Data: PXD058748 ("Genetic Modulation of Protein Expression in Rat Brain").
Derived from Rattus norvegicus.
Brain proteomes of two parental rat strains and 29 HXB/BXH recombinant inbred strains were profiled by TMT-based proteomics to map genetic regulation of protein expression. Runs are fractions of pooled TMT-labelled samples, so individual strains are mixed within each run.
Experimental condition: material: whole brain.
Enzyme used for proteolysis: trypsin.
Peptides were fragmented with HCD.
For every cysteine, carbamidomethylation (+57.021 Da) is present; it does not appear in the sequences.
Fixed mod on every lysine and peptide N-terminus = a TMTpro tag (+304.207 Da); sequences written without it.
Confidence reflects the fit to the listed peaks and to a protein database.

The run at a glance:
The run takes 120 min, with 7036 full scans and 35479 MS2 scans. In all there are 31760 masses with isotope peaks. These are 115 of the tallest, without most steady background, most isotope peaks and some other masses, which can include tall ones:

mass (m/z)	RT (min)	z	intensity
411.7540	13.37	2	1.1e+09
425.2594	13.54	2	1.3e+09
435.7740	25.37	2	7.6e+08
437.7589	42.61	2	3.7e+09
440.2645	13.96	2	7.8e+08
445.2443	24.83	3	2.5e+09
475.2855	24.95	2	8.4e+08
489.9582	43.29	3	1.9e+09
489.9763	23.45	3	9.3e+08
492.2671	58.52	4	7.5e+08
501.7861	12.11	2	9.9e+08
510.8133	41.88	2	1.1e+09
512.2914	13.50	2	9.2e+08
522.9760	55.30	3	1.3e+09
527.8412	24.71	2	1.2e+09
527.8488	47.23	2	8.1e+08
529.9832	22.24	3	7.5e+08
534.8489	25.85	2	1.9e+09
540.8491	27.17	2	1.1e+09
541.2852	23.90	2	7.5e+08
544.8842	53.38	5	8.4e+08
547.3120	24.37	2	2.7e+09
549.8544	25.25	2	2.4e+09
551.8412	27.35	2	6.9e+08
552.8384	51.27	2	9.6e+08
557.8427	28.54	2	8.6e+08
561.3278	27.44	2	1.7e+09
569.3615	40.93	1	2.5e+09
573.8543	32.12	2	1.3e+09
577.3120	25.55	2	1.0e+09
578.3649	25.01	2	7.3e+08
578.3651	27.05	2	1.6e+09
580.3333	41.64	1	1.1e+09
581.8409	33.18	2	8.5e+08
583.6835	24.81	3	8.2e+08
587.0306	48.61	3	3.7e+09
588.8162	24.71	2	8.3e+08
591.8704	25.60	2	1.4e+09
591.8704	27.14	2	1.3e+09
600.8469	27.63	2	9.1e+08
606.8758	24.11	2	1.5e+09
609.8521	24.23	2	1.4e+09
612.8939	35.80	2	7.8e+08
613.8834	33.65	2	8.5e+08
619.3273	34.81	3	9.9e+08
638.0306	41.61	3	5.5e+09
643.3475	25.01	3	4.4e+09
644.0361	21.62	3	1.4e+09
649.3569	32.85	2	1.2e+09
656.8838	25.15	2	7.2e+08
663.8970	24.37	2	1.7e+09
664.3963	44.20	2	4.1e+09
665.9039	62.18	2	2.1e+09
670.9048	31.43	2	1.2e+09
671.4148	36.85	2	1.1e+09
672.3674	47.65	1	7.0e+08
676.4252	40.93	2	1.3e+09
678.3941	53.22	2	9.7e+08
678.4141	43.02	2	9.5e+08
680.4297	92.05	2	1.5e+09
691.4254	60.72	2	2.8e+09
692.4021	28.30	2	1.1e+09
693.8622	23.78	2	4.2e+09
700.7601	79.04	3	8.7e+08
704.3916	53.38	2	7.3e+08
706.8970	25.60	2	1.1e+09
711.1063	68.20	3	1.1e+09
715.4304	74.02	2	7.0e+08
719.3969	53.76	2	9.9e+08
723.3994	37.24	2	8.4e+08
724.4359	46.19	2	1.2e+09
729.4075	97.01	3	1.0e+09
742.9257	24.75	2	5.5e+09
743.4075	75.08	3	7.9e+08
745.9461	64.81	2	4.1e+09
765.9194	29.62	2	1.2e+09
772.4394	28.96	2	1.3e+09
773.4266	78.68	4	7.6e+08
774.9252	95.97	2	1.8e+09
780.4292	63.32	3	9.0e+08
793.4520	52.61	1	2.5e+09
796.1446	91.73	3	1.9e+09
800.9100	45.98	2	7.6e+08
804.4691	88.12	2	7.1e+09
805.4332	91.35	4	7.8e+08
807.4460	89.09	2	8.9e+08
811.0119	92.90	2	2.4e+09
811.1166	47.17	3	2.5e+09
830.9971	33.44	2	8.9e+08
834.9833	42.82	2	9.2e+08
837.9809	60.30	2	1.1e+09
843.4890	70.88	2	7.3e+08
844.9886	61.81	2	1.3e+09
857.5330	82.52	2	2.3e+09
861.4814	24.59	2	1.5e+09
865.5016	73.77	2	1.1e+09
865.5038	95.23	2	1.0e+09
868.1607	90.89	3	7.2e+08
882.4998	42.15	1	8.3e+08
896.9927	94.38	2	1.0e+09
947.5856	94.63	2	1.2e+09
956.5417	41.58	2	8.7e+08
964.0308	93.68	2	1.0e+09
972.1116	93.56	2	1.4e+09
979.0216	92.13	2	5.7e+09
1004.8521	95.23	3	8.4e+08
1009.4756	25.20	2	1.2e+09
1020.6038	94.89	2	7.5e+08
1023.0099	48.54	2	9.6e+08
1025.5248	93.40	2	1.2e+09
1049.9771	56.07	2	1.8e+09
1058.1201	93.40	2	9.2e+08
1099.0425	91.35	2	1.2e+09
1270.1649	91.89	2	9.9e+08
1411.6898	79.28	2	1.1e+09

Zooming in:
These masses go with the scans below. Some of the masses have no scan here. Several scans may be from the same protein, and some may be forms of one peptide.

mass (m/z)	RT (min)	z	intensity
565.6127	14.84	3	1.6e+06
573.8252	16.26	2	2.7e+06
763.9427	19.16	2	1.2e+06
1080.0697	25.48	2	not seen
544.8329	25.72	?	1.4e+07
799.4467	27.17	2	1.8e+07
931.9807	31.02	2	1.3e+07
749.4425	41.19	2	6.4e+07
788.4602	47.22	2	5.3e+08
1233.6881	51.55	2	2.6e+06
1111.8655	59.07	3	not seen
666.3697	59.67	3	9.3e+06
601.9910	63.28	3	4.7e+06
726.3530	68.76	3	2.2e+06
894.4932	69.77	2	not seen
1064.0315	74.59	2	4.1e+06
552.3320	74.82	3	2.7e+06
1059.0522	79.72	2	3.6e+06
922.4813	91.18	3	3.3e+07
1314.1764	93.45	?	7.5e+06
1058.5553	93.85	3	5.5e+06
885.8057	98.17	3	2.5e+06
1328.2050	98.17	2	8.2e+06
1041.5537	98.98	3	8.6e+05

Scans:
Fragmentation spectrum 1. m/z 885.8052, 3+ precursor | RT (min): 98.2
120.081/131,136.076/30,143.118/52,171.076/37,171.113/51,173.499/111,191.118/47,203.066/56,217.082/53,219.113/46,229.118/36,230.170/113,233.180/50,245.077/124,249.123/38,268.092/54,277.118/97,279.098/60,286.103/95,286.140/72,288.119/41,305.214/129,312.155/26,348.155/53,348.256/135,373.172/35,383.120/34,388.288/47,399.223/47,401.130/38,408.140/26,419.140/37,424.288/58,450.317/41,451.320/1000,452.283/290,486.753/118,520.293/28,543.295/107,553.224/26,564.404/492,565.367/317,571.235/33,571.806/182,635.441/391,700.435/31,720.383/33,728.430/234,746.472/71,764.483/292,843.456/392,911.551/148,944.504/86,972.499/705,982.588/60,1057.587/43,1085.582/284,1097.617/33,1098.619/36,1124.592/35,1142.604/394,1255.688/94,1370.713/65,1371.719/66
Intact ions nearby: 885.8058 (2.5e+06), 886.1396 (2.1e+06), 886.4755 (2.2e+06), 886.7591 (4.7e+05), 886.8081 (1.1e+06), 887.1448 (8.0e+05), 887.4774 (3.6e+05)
Possible identities:
1) FLYDELGLDSTDAFEALK, 99%
From: Prolyl endopeptidase-like (Prepl, Q5HZA6)
Fragment annotation:
y1: 451.320
y2: 564.404
y3: 635.441
y4: 764.483
y5: 911.551
y6: 982.588
y7: 1097.617
b1: 452.283
b2: 565.367
b3: 728.430
b4: 843.456
b5: 972.499
b6: 1085.582
b7: 1142.604
b8: 1255.688
b9: 1370.713
y4-H2O: 746.472
b7-H2O: 1124.592
a1: 424.288
a3: 700.435
a5: 944.504
a6: 1057.587
internal LG-CO: 143.118
internal LG: 171.113
internal AF-CO: 191.118
internal DS: 203.066
internal TD: 217.082
internal AF: 219.113
internal LD: 229.118
internal DE: 245.077
internal FE-CO: 249.123
internal FE: 277.118
internal YD: 279.098
internal GLD: 286.140
internal TDA: 288.119
internal AFE: 348.155
internal GLDS: 373.172
internal LGLD: 399.223
internal YDE: 408.140
internal DSTD: 419.140
imm. F: 120.081
imm. Y: 136.076
whole tag: 305.214
y7 M+1: 1098.619
b9 M+1: 1371.719

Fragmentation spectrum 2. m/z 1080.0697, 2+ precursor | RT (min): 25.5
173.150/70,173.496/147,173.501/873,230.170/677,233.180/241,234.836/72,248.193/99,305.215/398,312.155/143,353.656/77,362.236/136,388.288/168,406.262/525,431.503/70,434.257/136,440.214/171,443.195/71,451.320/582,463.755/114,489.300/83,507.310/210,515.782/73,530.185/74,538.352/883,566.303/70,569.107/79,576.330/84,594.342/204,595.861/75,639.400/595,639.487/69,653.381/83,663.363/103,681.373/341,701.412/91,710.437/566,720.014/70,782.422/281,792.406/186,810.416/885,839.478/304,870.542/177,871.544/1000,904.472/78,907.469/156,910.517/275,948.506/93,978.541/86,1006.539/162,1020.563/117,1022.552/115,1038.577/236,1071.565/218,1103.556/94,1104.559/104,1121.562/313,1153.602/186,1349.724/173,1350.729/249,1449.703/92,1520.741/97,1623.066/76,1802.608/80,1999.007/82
Possible identities:
1) TTSSEPVDQAEATSK, 99%
From: Pre-mRNA-splicing regulator WTAP (Wtap, A0A8I5XW36)
Fragment annotation:
y1: 451.320
y2: 538.352
y3: 639.400
y4: 710.437
y5: 839.478
y6: 910.517
y7: 1038.577
y8: 1153.602
y10: 1349.724
b1: 406.262
b2: 507.310
b3: 594.342
b4: 681.373
b5: 810.416
b6: 907.469
b7: 1006.539
b8: 1121.562
b11: 1449.703
b12: 1520.741
y7-H2O: 1020.563
b2-H2O: 489.300
b3-H2O: 576.330
b4-H2O: 663.363
b5-H2O: 792.406
b8-H2O: 1103.556
a4: 653.381
a5: 782.422
a7: 978.541
p-NH3^2+: 1071.565
internal PVD: 312.155
internal PVDQ: 440.214
whole tag: 305.215
b8-H2O M+1: 1104.559
y10 M+1: 1350.729

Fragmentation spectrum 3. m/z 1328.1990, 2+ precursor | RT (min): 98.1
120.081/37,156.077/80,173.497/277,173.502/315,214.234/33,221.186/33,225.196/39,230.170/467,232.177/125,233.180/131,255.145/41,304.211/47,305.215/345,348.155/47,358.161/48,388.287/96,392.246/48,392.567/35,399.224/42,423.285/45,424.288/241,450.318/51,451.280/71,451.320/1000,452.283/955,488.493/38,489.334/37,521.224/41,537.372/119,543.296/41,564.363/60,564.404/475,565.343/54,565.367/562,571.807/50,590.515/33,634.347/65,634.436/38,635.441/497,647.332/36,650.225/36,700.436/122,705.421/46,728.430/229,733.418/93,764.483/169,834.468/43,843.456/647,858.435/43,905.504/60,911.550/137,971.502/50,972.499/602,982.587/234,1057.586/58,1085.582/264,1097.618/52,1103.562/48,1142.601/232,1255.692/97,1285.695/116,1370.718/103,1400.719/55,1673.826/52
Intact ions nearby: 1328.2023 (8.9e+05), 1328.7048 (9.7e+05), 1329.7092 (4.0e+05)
Same neutral mass as scan 1, in a different charge state and at about the same time. The peaks in common include scan 1's b9, y1, y2, y3, y4, y5, y6 and y7.
Possible identities:
1) FLYDELGLDSTDAFEALK, 90%
From: Prolyl endopeptidase-like (Prepl, Q5HZA6)
Fragment annotation:
y1: 451.320
y2: 564.404
y3: 635.441
y4: 764.483
y5: 911.550
y6: 982.587
y7: 1097.618
y9: 1285.695
y10: 1400.719
b1: 452.283
b2: 565.367
b3: 728.430
b4: 843.456
b5: 972.499
b6: 1085.582
b7: 1142.601
b8: 1255.692
b9: 1370.718
b12: 1673.826
y9-H2O^2+: 634.347
a1: 424.288
a2: 537.372
a3: 700.436
a6: 1057.586
internal AFE: 348.155
internal DEL: 358.161
internal LGLD: 399.224
internal LYDE: 521.224
imm. F: 120.081
whole tag: 305.215

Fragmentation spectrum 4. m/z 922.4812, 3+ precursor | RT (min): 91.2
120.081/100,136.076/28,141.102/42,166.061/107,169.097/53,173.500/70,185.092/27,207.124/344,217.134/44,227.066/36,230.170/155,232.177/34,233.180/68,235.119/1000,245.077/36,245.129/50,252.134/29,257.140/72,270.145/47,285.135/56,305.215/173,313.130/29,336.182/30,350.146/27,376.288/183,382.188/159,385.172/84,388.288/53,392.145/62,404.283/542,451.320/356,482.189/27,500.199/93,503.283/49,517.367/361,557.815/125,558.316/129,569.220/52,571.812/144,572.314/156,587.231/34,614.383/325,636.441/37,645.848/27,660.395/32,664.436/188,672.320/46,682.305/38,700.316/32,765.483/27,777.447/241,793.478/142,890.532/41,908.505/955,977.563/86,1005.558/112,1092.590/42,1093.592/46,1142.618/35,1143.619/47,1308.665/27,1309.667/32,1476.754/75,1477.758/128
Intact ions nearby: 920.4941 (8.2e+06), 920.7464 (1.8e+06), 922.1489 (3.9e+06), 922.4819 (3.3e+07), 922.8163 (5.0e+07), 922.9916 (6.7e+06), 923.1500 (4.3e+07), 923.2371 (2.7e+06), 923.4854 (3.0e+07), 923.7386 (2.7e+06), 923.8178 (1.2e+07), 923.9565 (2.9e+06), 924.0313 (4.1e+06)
Possible identities:
1) VLFEDPHFPATDDSLYYK, 99%
From: Calpain-5 (Capn5, G3V7U6)
Fragment annotation:
y1: 451.320
y2: 614.383
y3: 777.447
y4: 890.532
y5: 977.563
y6: 1092.590
y8: 1308.665
y10: 1476.754
b1: 404.283
b2: 517.367
b3: 664.436
b4: 793.478
b5: 908.505
b6: 1005.558
b7: 1142.618
b7^2+: 571.812
a1: 376.288
a3: 636.441
a4: 765.483
internal PA-CO: 141.102
internal PA: 169.097
internal PH-CO: 207.124
internal FP-CO: 217.134
internal ED-H2O: 227.066
internal PH: 235.119
internal ED: 245.077
internal FP: 245.129
internal PAT-H2O: 252.134
internal HF-CO: 257.140
internal PAT: 270.145
internal HF: 285.135
internal DPH: 350.146
internal PHF: 382.188
internal PATD: 385.172
internal FED: 392.145
internal PATDD: 500.199
internal PATDDS: 587.231
imm. F: 120.081
imm. Y: 136.076
whole tag: 305.215
b7^2+ M+1: 572.314
y6 M+1: 1093.592
b7 M+1: 1143.619
y8 M+1: 1309.667
y10 M+1: 1477.758

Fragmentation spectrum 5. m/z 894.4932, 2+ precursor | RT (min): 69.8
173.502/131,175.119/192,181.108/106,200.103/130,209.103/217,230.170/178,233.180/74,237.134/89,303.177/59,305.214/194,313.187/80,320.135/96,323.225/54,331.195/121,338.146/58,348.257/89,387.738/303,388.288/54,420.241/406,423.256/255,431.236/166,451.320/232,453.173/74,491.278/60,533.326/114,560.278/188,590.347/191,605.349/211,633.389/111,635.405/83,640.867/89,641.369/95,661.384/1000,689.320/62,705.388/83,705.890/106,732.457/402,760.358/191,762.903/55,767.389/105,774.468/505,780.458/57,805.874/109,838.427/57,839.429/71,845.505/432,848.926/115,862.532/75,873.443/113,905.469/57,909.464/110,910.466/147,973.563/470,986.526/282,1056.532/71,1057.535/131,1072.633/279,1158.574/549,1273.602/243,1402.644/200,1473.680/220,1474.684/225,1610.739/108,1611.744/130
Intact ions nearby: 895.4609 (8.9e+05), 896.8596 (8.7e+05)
Possible identities:
1) DAFEAAFPPSK, 90%
From: E3 ubiquitin-protein ligase listerin (Ltn1, F1M9Q3)
Fragment annotation:
y1: 451.320
y3: 635.405
y4: 732.457
b1: 420.241
b2: 491.278
b4: 767.389
b5: 838.427
b6: 909.464
b7: 1056.532
whole tag: 305.214

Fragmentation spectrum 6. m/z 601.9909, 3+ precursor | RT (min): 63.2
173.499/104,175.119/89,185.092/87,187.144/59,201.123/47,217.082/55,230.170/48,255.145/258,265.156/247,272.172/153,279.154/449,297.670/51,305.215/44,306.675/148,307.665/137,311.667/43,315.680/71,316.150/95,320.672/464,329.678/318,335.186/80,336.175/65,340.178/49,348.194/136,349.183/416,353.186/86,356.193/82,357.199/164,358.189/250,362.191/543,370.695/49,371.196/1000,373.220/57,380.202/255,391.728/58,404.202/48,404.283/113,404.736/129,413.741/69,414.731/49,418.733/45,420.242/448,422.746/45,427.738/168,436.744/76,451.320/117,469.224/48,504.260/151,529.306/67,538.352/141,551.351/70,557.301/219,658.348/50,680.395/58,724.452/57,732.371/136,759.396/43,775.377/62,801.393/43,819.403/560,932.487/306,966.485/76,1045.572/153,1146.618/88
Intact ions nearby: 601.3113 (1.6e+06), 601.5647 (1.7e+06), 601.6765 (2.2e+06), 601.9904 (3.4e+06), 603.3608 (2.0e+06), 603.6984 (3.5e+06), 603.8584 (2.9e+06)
Possible identities:
1) DHTTLLSEVMTPR, 99%
From: Inosine-5'-monophosphate dehydrogenase 1 (Impdh1, D3ZLZ7)
Fragment annotation:
y1: 175.119
y2: 272.172
y3: 373.220
y4: 504.260
y6: 732.371
y7: 819.403
y8: 932.487
y9: 1045.572
y10: 1146.618
b1: 420.242
b2: 557.301
b2^2+: 279.154
b3: 658.348
b3^2+: 329.678
b4: 759.396
b4^2+: 380.202
b5^2+: 436.744
y2-NH3: 255.145
y3-NH3: 356.193
y7-H2O: 801.393
b3-H2O^2+: 320.672
b4-H2O^2+: 371.196
b5-H2O^2+: 427.738
a2: 529.306
internal LS: 201.123
internal SE: 217.082
internal SEV: 316.150
whole tag: 305.215

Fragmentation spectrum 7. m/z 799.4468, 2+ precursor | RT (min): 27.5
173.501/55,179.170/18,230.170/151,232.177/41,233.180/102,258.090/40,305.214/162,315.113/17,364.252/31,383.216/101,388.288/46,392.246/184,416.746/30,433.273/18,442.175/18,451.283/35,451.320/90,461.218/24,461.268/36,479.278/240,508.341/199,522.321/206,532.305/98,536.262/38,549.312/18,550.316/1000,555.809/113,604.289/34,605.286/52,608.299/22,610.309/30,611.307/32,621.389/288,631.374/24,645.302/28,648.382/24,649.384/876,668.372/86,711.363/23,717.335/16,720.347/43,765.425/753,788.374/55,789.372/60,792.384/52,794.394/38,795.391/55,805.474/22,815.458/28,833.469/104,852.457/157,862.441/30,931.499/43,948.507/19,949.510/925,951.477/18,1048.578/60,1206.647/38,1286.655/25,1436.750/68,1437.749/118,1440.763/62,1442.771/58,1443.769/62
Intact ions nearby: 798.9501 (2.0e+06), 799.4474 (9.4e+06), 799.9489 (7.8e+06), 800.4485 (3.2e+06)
Possible identities:
1) SSAVPSPCGK, 99%
From: Very long-chain specific acyl-CoA dehydrogenase, mitochondrial (Acadvl, P45953)
Fragment annotation:
y1: 451.320
y2: 508.341
y3: 668.372
y4: 765.425
y5: 852.457
y6: 949.510
y7: 1048.578
y9: 1206.647
b1: 392.246
b2: 479.278
b3: 550.316
b4: 649.384
b6: 833.469
y6-H2O: 931.499
b2-H2O: 461.268
b3-H2O: 532.305
b4-H2O: 631.374
b6-H2O: 815.458
a1: 364.252
a2: 451.283
a3: 522.321
a4: 621.389
a6: 805.474
internal PC: 258.090
internal PCG: 315.113
internal PSPC: 442.175
whole tag: 305.214

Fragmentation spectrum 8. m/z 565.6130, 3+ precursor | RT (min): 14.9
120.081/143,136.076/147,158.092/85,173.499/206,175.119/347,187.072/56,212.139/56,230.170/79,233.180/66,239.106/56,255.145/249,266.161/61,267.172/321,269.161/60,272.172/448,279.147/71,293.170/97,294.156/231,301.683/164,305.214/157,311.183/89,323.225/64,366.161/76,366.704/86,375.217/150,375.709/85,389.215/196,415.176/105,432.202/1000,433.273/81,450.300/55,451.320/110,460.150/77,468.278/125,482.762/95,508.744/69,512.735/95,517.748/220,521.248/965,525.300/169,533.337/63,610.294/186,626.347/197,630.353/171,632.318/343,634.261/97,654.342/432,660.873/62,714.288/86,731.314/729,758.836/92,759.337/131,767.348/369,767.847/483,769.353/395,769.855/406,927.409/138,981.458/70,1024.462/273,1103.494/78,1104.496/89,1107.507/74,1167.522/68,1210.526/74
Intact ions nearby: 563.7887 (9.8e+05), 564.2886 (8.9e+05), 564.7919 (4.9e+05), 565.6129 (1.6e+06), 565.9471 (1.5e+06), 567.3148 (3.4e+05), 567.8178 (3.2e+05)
Possible identities:
1) YGEPGRPSDCPR, 99%
From: Myeloid-associated differentiation marker-like protein 2 (Myadml2, B2RZ87)
Fragment annotation:
y1: 175.119
y2: 272.172
y3: 432.202
y5: 634.261
y6: 731.314
y6^2+: 366.161
y9^2+: 521.248
b1: 468.278
b2: 525.300
b3: 654.342
b6^2+: 482.762
b9^2+: 632.318
y1-NH3: 158.092
y2-NH3: 255.145
y3-NH3: 415.176
y6-NH3: 714.288
y8-NH3: 927.409
y9-NH3: 1024.462
y9-NH3^2+: 512.735
y11-NH3: 1210.526
a3: 626.347
internal GE: 187.072
internal PGR: 311.183
internal PSDC: 460.150
internal PGRPSD: 610.294
imm. Y: 136.076
whole tag: 305.214

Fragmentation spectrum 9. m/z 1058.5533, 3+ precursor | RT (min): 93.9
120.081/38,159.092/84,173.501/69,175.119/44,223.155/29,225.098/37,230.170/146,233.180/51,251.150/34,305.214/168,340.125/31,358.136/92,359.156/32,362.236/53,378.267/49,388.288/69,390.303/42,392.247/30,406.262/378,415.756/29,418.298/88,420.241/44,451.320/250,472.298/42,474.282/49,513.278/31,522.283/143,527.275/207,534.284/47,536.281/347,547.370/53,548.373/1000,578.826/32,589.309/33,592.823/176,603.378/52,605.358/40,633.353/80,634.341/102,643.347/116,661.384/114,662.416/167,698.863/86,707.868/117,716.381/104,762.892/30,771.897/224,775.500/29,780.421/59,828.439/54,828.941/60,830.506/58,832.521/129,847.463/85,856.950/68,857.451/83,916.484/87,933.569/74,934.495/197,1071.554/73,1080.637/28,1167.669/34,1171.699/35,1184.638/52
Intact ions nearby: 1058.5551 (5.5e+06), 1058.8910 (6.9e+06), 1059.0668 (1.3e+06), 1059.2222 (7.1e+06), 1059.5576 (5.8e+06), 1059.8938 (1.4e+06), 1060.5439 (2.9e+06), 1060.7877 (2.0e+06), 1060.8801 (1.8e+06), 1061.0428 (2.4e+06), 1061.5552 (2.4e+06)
Possible identities:
1) TPGTWSHITEQIGM(+15.99)FSFTGLNPK, 99%
From: Aspartate aminotransferase, cytoplasmic (Got1, P13221)
Fragment annotation:
y1: 451.320
y2: 548.373
y3: 662.416
y4: 775.500
y5: 832.521
y6: 933.569
y7: 1080.637
y8: 1167.669
b1: 406.262
b4: 661.384
b5: 847.463
b6: 934.495
b7: 1071.554
b7^2+: 536.281
b8: 1184.638
b8^2+: 592.823
b9^2+: 643.347
b10^2+: 707.868
b11^2+: 771.897
b12^2+: 828.439
b13^2+: 856.950
b6-H2O: 916.484
b7-H2O^2+: 527.275
b9-H2O^2+: 634.341
b10-H2O^2+: 698.863
b11-H2O^2+: 762.892
a1: 378.267
internal HI-CO: 223.155
internal SH: 225.098
internal HI: 251.150
internal TEQ: 359.156
imm. F: 120.081
imm. W: 159.092
whole tag: 305.214
b12^2+ M+1: 828.941
b13^2+ M+1: 857.451

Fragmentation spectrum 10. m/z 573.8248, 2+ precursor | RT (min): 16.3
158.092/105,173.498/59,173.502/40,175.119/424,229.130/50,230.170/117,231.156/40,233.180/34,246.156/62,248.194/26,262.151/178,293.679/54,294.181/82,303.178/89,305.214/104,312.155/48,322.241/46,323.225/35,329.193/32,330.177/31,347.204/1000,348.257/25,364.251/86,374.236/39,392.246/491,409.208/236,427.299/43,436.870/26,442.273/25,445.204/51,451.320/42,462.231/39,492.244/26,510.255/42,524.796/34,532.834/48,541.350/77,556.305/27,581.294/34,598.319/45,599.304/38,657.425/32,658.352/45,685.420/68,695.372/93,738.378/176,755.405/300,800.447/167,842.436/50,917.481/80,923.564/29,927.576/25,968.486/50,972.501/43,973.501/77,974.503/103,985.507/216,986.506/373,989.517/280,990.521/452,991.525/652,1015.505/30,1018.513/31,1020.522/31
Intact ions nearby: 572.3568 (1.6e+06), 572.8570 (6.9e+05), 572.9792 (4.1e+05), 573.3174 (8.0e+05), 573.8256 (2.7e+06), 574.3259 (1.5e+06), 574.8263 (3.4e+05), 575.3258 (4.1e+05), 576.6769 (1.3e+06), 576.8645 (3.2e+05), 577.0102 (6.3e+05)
Possible identities:
1) SPPVDTAR, 99%
From: Capping protein regulator and myosin 1 linker 1 (Carmil1, A0A8I6A2B1)
Fragment annotation:
y1: 175.119
y2: 246.156
y3: 347.204
y4: 462.231
y6: 658.352
y7: 755.405
b1: 392.246
b4: 685.420
b5: 800.447
y1-NH3: 158.092
y2-NH3: 229.130
y3-H2O: 329.193
y3-NH3: 330.177
y4-NH3: 445.204
y7-NH3: 738.378
a1: 364.251
a4: 657.425
internal PPV: 294.181
internal PVD: 312.155
internal PPVD: 409.208
internal PPVDT: 510.255
internal PPVDTA: 581.294
whole tag: 305.214

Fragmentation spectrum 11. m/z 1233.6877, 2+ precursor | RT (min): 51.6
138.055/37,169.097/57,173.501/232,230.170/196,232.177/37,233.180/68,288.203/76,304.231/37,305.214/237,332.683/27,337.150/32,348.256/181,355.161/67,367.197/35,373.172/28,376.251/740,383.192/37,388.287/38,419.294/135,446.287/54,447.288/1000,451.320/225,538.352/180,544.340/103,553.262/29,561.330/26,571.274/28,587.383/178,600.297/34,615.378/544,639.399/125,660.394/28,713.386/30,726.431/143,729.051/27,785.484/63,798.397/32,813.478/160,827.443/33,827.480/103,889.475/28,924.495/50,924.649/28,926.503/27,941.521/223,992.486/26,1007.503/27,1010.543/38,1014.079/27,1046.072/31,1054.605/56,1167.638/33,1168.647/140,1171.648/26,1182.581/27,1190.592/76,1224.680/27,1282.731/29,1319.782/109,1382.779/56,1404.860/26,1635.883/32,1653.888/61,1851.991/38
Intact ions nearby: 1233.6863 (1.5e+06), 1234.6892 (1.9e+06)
Possible identities:
1) AAPAPTPSSTININTSTSK, 99%
From: CDK2-associated and cullin domain-containing protein 1 (Cacul1, Q5XI53)
Fragment annotation:
y1: 451.320
y2: 538.352
y3: 639.399
y4: 726.431
y5: 827.480
y6: 941.521
y7: 1054.605
y8: 1168.647
y10: 1382.779
y13: 1653.888
y15: 1851.991
y15^2+: 926.503
y17^2+: 1010.543
y18^2+: 1046.072
b1: 376.251
b2: 447.288
b3: 544.340
b4: 615.378
b6: 813.478
y6-NH3: 924.495
y13-H2O: 1635.883
b10-H2O: 1167.638
a1: 348.256
a2: 419.294
a4: 587.383
a6: 785.484
p-H2O^2+: 1224.680
internal AP: 169.097
internal PAPT: 367.197
internal TPSS: 373.172
internal PTPS: 383.192
internal PTPSST: 571.274
internal PSSTIN: 600.297
whole tag: 305.214

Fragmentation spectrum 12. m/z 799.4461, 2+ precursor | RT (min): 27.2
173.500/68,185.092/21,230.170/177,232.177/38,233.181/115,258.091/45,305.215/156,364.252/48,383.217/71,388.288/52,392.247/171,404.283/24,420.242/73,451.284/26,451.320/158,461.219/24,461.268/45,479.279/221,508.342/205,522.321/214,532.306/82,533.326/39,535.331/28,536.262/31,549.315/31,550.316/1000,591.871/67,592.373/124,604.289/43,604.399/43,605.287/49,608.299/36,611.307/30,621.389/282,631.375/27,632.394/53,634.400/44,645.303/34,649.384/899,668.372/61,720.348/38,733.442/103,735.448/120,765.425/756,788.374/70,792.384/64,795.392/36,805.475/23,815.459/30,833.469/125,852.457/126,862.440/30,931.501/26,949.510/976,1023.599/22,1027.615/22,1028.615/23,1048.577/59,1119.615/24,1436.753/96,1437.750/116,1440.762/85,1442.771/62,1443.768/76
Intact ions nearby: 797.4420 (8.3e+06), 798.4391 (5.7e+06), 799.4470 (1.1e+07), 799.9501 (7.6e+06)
Same precursor as scan 7 and at about the same time. Shared peaks include scan 7's b6, y1, y2, y3, y4, y5, y6 and y7.
Possible identities:
1) SSAVPSPCGK, 99%
From: Very long-chain specific acyl-CoA dehydrogenase, mitochondrial (Acadvl, P45953)
Fragment annotation:
y1: 451.320
y2: 508.342
y3: 668.372
y4: 765.425
y5: 852.457
y6: 949.510
y7: 1048.577
y8: 1119.615
b1: 392.247
b2: 479.279
b3: 550.316
b4: 649.384
b6: 833.469
y6-H2O: 931.501
b2-H2O: 461.268
b3-H2O: 532.306
b4-H2O: 631.375
b6-H2O: 815.459
a1: 364.252
a2: 451.284
a3: 522.321
a4: 621.389
a6: 805.475
internal PS: 185.092
internal PC: 258.091
whole tag: 305.215

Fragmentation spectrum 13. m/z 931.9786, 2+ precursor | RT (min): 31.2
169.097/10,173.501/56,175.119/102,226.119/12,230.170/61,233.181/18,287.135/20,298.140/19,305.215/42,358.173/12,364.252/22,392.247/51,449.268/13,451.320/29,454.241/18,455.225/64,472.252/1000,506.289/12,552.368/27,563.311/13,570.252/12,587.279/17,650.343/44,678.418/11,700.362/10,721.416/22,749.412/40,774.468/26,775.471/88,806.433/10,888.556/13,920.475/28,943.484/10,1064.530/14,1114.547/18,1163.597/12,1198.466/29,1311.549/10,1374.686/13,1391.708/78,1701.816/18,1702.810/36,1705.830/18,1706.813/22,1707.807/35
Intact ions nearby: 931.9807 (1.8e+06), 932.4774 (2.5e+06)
Possible identities:
1) SGGGSVGNGSVLDPAER, 99%
From: Isoform 4 of Plectin (Plec, P30427-4) (or a close relative)
Fragment annotation:
y1: 175.119
y4: 472.252
y5: 587.279
y6: 700.362
y9: 943.484
y11: 1114.547
b1: 392.247
b2: 449.268
b3: 506.289
b4: 563.311
b5: 650.343
b6: 749.412
b7: 806.433
b8: 920.475
b10: 1064.530
b11: 1163.597
b13: 1391.708
y2-NH3: 287.135
y3-NH3: 358.173
y4-H2O: 454.241
y4-NH3: 455.225
y5-NH3: 570.252
b13-NH3: 1374.686
a1: 364.252
a6: 721.416
internal PA: 169.097
internal PAE: 298.140
whole tag: 305.215

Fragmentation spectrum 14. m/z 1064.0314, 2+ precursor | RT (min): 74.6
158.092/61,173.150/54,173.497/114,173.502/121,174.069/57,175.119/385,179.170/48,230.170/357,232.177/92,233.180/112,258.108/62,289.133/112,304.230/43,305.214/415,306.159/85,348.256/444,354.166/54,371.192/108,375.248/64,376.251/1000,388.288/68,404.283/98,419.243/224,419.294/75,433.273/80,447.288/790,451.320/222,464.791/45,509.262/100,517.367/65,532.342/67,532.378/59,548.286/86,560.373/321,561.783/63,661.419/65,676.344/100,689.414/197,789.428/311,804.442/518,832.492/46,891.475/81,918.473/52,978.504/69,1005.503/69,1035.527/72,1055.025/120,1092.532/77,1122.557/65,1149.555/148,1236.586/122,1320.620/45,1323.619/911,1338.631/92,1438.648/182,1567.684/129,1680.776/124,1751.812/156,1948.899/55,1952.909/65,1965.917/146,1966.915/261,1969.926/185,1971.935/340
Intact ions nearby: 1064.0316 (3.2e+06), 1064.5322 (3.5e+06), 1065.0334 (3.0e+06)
Possible identities:
1) AALEDSSGSSELQEIMR, 99%
From: Epidermal growth factor receptor kinase substrate 8 (Eps8, F1M3L7)
Fragment annotation:
y1: 175.119
y2: 306.159
y3: 419.243
y4: 548.286
y5: 676.344
y6: 789.428
y7: 918.473
y8: 1005.503
y9: 1092.532
y10: 1149.555
y11: 1236.586
y12: 1323.619
y13: 1438.648
y14: 1567.684
y15: 1680.776
y16: 1751.812
b1: 376.251
b2: 447.288
b3: 560.373
b4: 689.414
b5: 804.442
b6: 891.475
b7: 978.504
b8: 1035.527
b9: 1122.557
b11: 1338.631
y1-NH3: 158.092
y2-NH3: 289.133
b11-H2O: 1320.620
a1: 348.256
a2: 419.294
a3: 532.378
a4: 661.419
p-H2O^2+: 1055.025
internal QE: 258.108
internal ELQ: 371.192
whole tag: 305.214

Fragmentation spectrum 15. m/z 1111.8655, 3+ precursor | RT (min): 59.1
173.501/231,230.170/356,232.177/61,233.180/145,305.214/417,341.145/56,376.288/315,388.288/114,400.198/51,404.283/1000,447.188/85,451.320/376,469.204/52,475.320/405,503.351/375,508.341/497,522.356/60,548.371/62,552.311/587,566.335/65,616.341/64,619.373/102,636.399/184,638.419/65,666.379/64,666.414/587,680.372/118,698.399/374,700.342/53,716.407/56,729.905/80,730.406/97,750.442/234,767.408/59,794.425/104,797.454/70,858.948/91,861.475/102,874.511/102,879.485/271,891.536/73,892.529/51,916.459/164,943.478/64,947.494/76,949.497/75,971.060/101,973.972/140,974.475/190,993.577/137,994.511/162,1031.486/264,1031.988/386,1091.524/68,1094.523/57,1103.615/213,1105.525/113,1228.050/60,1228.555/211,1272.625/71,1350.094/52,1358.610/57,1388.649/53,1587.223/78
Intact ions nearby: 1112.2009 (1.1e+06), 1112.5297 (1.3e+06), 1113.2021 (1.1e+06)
Possible identities:
1) VAPYRPDQQVEEDDDFMDENQGK, 99%
From: SPT6 homolog, histone chaperone and transcription elongation factor (Supt6h, F1LR36)
Fragment annotation:
y1: 451.320
y2: 508.341
y3: 636.399
y4: 750.442
y5: 879.485
y6: 994.511
y8: 1272.625
b1: 404.283
b2: 475.320
b5: 891.536
b7: 1103.615
b7^2+: 552.311
b8^2+: 616.341
b9^2+: 680.372
b10^2+: 729.905
b11^2+: 794.425
b12^2+: 858.948
b13^2+: 916.459
b14^2+: 973.972
b15^2+: 1031.486
b18^2+: 1228.050
y3-NH3: 619.373
y5-H2O: 861.475
b5-NH3: 874.511
a1: 376.288
internal PDQ: 341.145
internal PDQQ: 469.204
whole tag: 305.214
b10^2+ M+1: 730.406
b14^2+ M+1: 974.475
b15^2+ M+1: 1031.988

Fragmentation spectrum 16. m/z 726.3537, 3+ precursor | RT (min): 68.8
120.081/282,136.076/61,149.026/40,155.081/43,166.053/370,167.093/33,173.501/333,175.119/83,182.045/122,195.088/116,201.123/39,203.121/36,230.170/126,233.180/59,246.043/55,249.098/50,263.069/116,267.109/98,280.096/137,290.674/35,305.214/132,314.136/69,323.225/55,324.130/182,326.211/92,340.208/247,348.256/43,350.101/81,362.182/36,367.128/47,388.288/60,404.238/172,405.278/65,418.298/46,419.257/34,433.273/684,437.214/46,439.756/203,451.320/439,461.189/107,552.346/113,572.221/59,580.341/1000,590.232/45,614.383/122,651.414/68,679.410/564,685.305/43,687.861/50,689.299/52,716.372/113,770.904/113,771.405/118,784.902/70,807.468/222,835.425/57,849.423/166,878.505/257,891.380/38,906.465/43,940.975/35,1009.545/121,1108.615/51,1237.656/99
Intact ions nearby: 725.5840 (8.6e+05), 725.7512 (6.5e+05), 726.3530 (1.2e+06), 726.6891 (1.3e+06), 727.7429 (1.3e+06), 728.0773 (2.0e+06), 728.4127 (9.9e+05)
Possible identities:
1) QFVQAMVEHGHELSNM(+15.99), 99%
From: Phospholipase ABHD3 (Abhd3, D4A3D4)
Fragment annotation:
y1: 166.053
y2: 280.096
y3: 367.128
b1: 433.273
b2: 580.341
b3: 679.410
b4: 807.468
b5: 878.505
b6: 1009.545
b7: 1108.615
b8: 1237.656
b9^2+: 687.861
b10^2+: 716.372
b11^2+: 784.902
b12^2+: 849.423
y2-NH3: 263.069
y3-NH3: 350.101
b14-NH3^2+: 940.975
a1: 405.278
a2: 552.346
a3: 651.414
internal HG-CO: 167.093
internal HG: 195.088
internal LS: 201.123
internal EH-H2O: 249.098
internal EH: 267.109
internal EHG: 324.130
internal GHEL: 437.214
internal EHGH: 461.189
imm. F: 120.081
whole tag: 305.214

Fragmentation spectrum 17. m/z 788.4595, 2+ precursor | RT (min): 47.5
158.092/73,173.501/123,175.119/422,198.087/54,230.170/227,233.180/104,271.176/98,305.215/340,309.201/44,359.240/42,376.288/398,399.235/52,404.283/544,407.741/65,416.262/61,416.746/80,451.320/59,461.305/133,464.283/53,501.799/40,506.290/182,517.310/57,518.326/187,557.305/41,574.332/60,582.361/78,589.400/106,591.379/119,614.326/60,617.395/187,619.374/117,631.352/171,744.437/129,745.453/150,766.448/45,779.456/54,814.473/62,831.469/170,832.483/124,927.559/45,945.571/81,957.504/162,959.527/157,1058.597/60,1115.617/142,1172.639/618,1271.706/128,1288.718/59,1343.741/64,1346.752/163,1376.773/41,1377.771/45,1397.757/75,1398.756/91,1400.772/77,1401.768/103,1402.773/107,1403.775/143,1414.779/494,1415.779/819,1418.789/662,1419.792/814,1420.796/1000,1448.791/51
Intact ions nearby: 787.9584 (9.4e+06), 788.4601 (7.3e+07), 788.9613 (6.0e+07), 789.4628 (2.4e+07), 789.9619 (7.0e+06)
Possible identities:
1) VGGVQSLGGTGALR, 99%
From: Aspartate aminotransferase, cytoplasmic (Got1, P13221)
Fragment annotation:
y1: 175.119
y3: 359.240
y4: 416.262
y5: 517.310
y6: 574.332
y7: 631.352
y8: 744.437
y9: 831.469
y10: 959.527
y11: 1058.597
y12: 1115.617
y13: 1172.639
b1: 404.283
b2: 461.305
b3: 518.326
b4: 617.395
b5: 745.453
b6: 832.483
b7: 945.571
b12: 1288.718
y1-NH3: 158.092
y2-NH3: 271.176
y4-NH3: 399.235
y6-NH3: 557.305
y7-NH3: 614.326
b6-H2O: 814.473
b7-H2O: 927.559
a1: 376.288
a4: 589.400
p-H2O^2+: 779.456
whole tag: 305.215

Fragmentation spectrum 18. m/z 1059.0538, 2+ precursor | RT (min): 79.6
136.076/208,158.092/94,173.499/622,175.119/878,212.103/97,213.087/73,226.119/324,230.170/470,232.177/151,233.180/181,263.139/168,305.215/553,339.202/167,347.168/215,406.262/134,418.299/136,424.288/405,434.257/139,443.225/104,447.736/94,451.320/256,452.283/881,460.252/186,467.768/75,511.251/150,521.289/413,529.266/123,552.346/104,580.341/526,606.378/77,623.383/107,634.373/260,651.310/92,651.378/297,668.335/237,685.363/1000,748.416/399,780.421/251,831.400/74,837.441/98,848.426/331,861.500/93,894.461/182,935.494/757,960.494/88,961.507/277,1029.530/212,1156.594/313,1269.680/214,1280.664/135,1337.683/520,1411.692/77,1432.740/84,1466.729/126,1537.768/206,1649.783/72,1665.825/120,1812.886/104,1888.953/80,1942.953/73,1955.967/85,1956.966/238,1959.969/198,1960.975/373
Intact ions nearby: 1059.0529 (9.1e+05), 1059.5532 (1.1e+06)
Possible identities:
1) FQAEGGYVLYPQIGDR, 99%
From: Ephrin B3 (Efnb3, A0ABK0LLF6)
Fragment annotation:
y1: 175.119
y3: 347.168
y4: 460.252
y6: 685.363
y7: 848.426
y8: 961.507
y11: 1280.664
y12: 1337.683
y13: 1466.729
y14: 1537.768
y15: 1665.825
b1: 452.283
b2: 580.341
b3: 651.378
b4: 780.421
b5: 837.441
b6: 894.461
b8: 1156.594
b9: 1269.680
b10: 1432.740
y1-NH3: 158.092
y4-NH3: 443.225
y6-NH3: 668.335
y7-NH3: 831.400
a1: 424.288
a2: 552.346
a3: 623.383
internal PQ: 226.119
internal YV: 263.139
internal PQI: 339.202
internal PQIGD: 511.251
imm. Y: 136.076
whole tag: 305.215

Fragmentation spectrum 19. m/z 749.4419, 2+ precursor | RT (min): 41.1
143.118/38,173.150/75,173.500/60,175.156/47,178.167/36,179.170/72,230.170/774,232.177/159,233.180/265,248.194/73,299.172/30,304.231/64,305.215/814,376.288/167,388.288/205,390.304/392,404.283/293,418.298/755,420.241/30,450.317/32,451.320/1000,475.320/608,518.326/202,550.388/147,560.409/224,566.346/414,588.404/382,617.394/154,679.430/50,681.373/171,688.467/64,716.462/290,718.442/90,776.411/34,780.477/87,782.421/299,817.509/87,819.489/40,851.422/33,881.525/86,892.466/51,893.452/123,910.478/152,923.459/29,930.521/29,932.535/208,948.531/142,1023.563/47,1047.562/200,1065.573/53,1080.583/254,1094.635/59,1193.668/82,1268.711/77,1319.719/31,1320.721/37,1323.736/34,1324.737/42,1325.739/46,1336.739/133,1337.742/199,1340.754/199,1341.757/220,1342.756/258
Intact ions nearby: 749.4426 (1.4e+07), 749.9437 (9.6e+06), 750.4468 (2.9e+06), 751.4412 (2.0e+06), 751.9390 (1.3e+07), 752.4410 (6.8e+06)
Possible identities:
1) LGIQTDDK, 99%
From: Glutathione reductase (Gsr, P70619)
Fragment annotation:
y1: 451.320
y2: 566.346
y3: 681.373
y4: 782.421
y5: 910.478
y6: 1023.563
y7: 1080.583
b1: 418.298
b2: 475.320
b3: 588.404
b4: 716.462
b5: 817.509
b6: 932.535
b7: 1047.562
y5-H2O: 892.466
y5-NH3: 893.452
a1: 390.304
a3: 560.409
a4: 688.467
internal GIQ: 299.172
whole tag: 305.215

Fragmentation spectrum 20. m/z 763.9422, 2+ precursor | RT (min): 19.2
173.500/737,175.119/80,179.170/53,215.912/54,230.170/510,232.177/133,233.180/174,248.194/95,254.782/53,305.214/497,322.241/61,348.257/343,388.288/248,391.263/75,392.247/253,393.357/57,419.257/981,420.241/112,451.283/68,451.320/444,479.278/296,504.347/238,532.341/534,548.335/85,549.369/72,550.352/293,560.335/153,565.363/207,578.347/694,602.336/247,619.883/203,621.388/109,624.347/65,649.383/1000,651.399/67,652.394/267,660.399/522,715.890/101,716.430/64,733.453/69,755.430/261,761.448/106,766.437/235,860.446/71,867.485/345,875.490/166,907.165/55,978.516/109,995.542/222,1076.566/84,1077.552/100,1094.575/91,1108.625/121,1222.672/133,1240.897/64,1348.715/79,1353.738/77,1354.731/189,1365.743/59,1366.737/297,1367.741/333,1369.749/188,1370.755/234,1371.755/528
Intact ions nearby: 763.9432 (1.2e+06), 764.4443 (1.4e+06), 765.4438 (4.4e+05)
Possible identities:
1) NIQTNSNK, 99%
From: Plakophilin-2 (Pkp2, F1M7L9)
Fragment annotation:
y1: 451.320
y2: 565.363
y3: 652.394
y4: 766.437
y5: 867.485
y6: 995.542
y7: 1108.625
b1: 419.257
b2: 532.341
b3: 660.399
b4: 761.448
b5: 875.490
b7: 1076.566
y2-NH3: 548.335
y6-NH3: 978.516
a1: 391.263
a2: 504.347
a4: 733.453
p-NH3^2+: 755.430
whole tag: 305.214

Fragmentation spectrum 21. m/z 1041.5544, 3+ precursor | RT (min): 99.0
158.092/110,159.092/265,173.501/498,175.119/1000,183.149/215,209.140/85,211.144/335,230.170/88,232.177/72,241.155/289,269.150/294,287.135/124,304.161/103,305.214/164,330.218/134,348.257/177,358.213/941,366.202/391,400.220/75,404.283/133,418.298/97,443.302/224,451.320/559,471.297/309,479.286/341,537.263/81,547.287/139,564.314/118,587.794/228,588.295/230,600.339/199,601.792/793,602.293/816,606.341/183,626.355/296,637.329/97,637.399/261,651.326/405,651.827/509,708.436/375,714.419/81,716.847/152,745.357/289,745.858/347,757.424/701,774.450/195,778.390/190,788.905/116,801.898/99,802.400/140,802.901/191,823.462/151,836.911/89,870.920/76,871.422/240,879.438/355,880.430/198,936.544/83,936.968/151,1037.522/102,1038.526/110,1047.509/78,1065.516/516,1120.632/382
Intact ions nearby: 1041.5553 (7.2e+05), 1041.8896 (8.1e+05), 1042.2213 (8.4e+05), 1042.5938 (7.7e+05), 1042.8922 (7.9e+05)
Possible identities:
1) VSDGDTWHVMGLSSLLPSLDAWK, 99%
From: D-3-phosphoglycerate dehydrogenase (Phgdh, O08651)
Fragment annotation:
y1: 451.320
y2: 637.399
y3: 708.436
y4: 823.462
y5: 936.544
y7: 1120.632
b1: 404.283
b3: 606.341
b5: 778.390
b6: 879.438
b7: 1065.516
b8^2+: 601.792
b9^2+: 651.326
b10^2+: 716.847
b11^2+: 745.357
b12^2+: 801.898
b7-H2O: 1047.509
a7: 1037.522
imm. W: 159.092
whole tag: 305.214
b8^2+ M+1: 602.293
b9^2+ M+1: 651.827
b11^2+ M+1: 745.858
b12^2+ M+1: 802.400
b12^2+ M+2: 802.901
a7 M+1: 1038.526

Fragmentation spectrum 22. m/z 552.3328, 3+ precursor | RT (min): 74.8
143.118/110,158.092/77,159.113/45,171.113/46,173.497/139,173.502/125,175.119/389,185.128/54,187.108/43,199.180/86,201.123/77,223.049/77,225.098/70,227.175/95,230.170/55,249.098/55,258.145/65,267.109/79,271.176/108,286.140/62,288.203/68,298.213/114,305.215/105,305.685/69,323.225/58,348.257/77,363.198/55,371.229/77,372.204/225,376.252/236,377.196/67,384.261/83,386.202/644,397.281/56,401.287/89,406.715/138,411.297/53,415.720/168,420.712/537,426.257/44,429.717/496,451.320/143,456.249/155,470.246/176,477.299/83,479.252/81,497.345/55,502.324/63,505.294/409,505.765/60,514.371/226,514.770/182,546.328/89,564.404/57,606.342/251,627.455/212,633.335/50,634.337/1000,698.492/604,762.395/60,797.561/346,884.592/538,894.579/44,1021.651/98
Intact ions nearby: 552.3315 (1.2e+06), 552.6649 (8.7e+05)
Possible identities:
1) AEEHSVAILLLR, 99%
From: NudC domain-containing protein 1 (Nudcd1, A0A9K3Y8F7)
Fragment annotation:
y1: 175.119
y2: 288.203
y3: 401.287
y4: 514.371
y5: 627.455
y6: 698.492
y7: 797.561
y8: 884.592
y9: 1021.651
b1: 376.252
b2: 505.294
b3: 634.337
b4^2+: 386.202
b5^2+: 429.717
b6^2+: 479.252
b7^2+: 514.770
y1-NH3: 158.092
y2-NH3: 271.176
y3-NH3: 384.261
y4-NH3: 497.345
y9-H2O^2+: 502.324
b4-H2O^2+: 377.196
b5-H2O^2+: 420.712
b6-H2O^2+: 470.246
b7-H2O^2+: 505.765
a1: 348.257
a2: 477.299
a3: 606.342
p-H2O^3+: 546.328
internal VA-CO: 143.118
internal SV-CO: 159.113
internal VA: 171.113
internal AI: 185.128
internal SV: 187.108
internal IL-CO: 199.180
internal HS: 225.098
internal IL: 227.175
internal EH-H2O: 249.098
internal SVA: 258.145
internal EH: 267.109
internal AIL: 298.213
internal SVAI: 371.229
internal VAIL: 397.281
internal AILL: 411.297
whole tag: 305.215

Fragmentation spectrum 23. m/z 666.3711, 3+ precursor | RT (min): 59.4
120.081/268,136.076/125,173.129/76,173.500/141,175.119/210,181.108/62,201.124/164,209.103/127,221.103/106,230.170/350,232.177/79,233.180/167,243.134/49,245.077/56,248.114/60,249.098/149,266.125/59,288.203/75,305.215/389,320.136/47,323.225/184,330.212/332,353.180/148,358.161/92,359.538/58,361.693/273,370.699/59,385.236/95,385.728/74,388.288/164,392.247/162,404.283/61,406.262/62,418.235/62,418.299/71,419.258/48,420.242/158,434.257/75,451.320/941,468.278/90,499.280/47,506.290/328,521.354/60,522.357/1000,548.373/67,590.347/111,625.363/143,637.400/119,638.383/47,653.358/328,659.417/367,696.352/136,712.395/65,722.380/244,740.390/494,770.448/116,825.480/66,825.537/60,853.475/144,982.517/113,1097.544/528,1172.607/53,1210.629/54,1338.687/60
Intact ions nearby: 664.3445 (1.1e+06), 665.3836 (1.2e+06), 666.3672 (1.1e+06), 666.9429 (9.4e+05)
Possible identities:
1) SNFSLEDIQHAK, 99%
From: 3-keto-steroid reductase/17-beta-hydroxysteroid dehydrogenase 7 (Hsd17b7, Q62904)
Fragment annotation:
y1: 451.320
y2: 522.357
y3: 659.417
y3^2+: 330.212
b1: 392.247
b2: 506.290
b3: 653.358
b4: 740.390
b5: 853.475
b6: 982.517
b7: 1097.544
b8: 1210.629
b9: 1338.687
y4-NH3: 770.448
y4-NH3^2+: 385.728
b4-H2O: 722.380
a3: 625.363
a4: 712.395
a5: 825.480
internal SL-CO: 173.129
internal HA-CO: 181.108
internal SL: 201.124
internal HA: 209.103
internal LE: 243.134
internal ED: 245.077
internal QH: 266.125
internal LED: 358.161
imm. F: 120.081
whole tag: 305.215

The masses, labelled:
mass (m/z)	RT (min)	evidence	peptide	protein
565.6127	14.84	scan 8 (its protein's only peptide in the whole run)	YGEPGRPSDCPR	Myadml2 (rests on one peptide)
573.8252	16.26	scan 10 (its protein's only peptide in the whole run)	SPPVDTAR	Carmil1 (rests on one peptide)
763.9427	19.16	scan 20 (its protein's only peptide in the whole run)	NIQTNSNK	Pkp2 (rests on one peptide)
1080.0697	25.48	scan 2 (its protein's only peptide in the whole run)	TTSSEPVDQAEATSK	Wtap (rests on one peptide)
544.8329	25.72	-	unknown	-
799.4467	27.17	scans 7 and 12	SSAVPSPCGK	Acadvl
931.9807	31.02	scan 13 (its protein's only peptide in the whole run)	SGGGSVGNGSVLDPAER	Plec (or a close relative) (rests on one peptide)
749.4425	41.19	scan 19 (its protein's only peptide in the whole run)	LGIQTDDK	Gsr (rests on one peptide)
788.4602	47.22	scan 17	VGGVQSLGGTGALR	Got1
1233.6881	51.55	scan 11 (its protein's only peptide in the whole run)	AAPAPTPSSTININTSTSK	Cacul1 (rests on one peptide)
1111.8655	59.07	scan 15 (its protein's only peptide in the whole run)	VAPYRPDQQVEEDDDFMDENQGK	Supt6h (rests on one peptide)
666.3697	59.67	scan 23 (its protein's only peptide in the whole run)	SNFSLEDIQHAK	Hsd17b7 (rests on one peptide)
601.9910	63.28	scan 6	DHTTLLSEVMTPR	Impdh1
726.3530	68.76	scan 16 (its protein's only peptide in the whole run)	QFVQAMVEHGHELSNM(+15.99)	Abhd3 (rests on one peptide)
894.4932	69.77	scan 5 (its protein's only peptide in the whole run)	DAFEAAFPPSK	Ltn1 (rests on one peptide)
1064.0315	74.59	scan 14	AALEDSSGSSELQEIMR	Eps8
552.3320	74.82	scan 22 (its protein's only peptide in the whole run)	AEEHSVAILLLR	Nudcd1 (rests on one peptide)
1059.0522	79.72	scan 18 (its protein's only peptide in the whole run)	FQAEGGYVLYPQIGDR	Efnb3 (rests on one peptide)
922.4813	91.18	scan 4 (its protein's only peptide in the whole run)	VLFEDPHFPATDDSLYYK	Capn5 (rests on one peptide)
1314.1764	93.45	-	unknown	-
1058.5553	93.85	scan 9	TPGTWSHITEQIGM(+15.99)FSFTGLNPK	Got1
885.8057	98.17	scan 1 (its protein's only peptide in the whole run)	FLYDELGLDSTDAFEALK	Prepl (rests on one peptide)
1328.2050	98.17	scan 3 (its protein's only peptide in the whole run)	FLYDELGLDSTDAFEALK	Prepl (rests on one peptide)
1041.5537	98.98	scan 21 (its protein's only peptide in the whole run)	VSDGDTWHVMGLSSLLPSLDAWK	Phgdh (rests on one peptide)

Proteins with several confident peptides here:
- Scans 9 and 17: 2 peptides of Aspartate aminotransferase, cytoplasmic (Got1, P13221). These scans cover residues 101-114 and 347-369 of its 413 residues.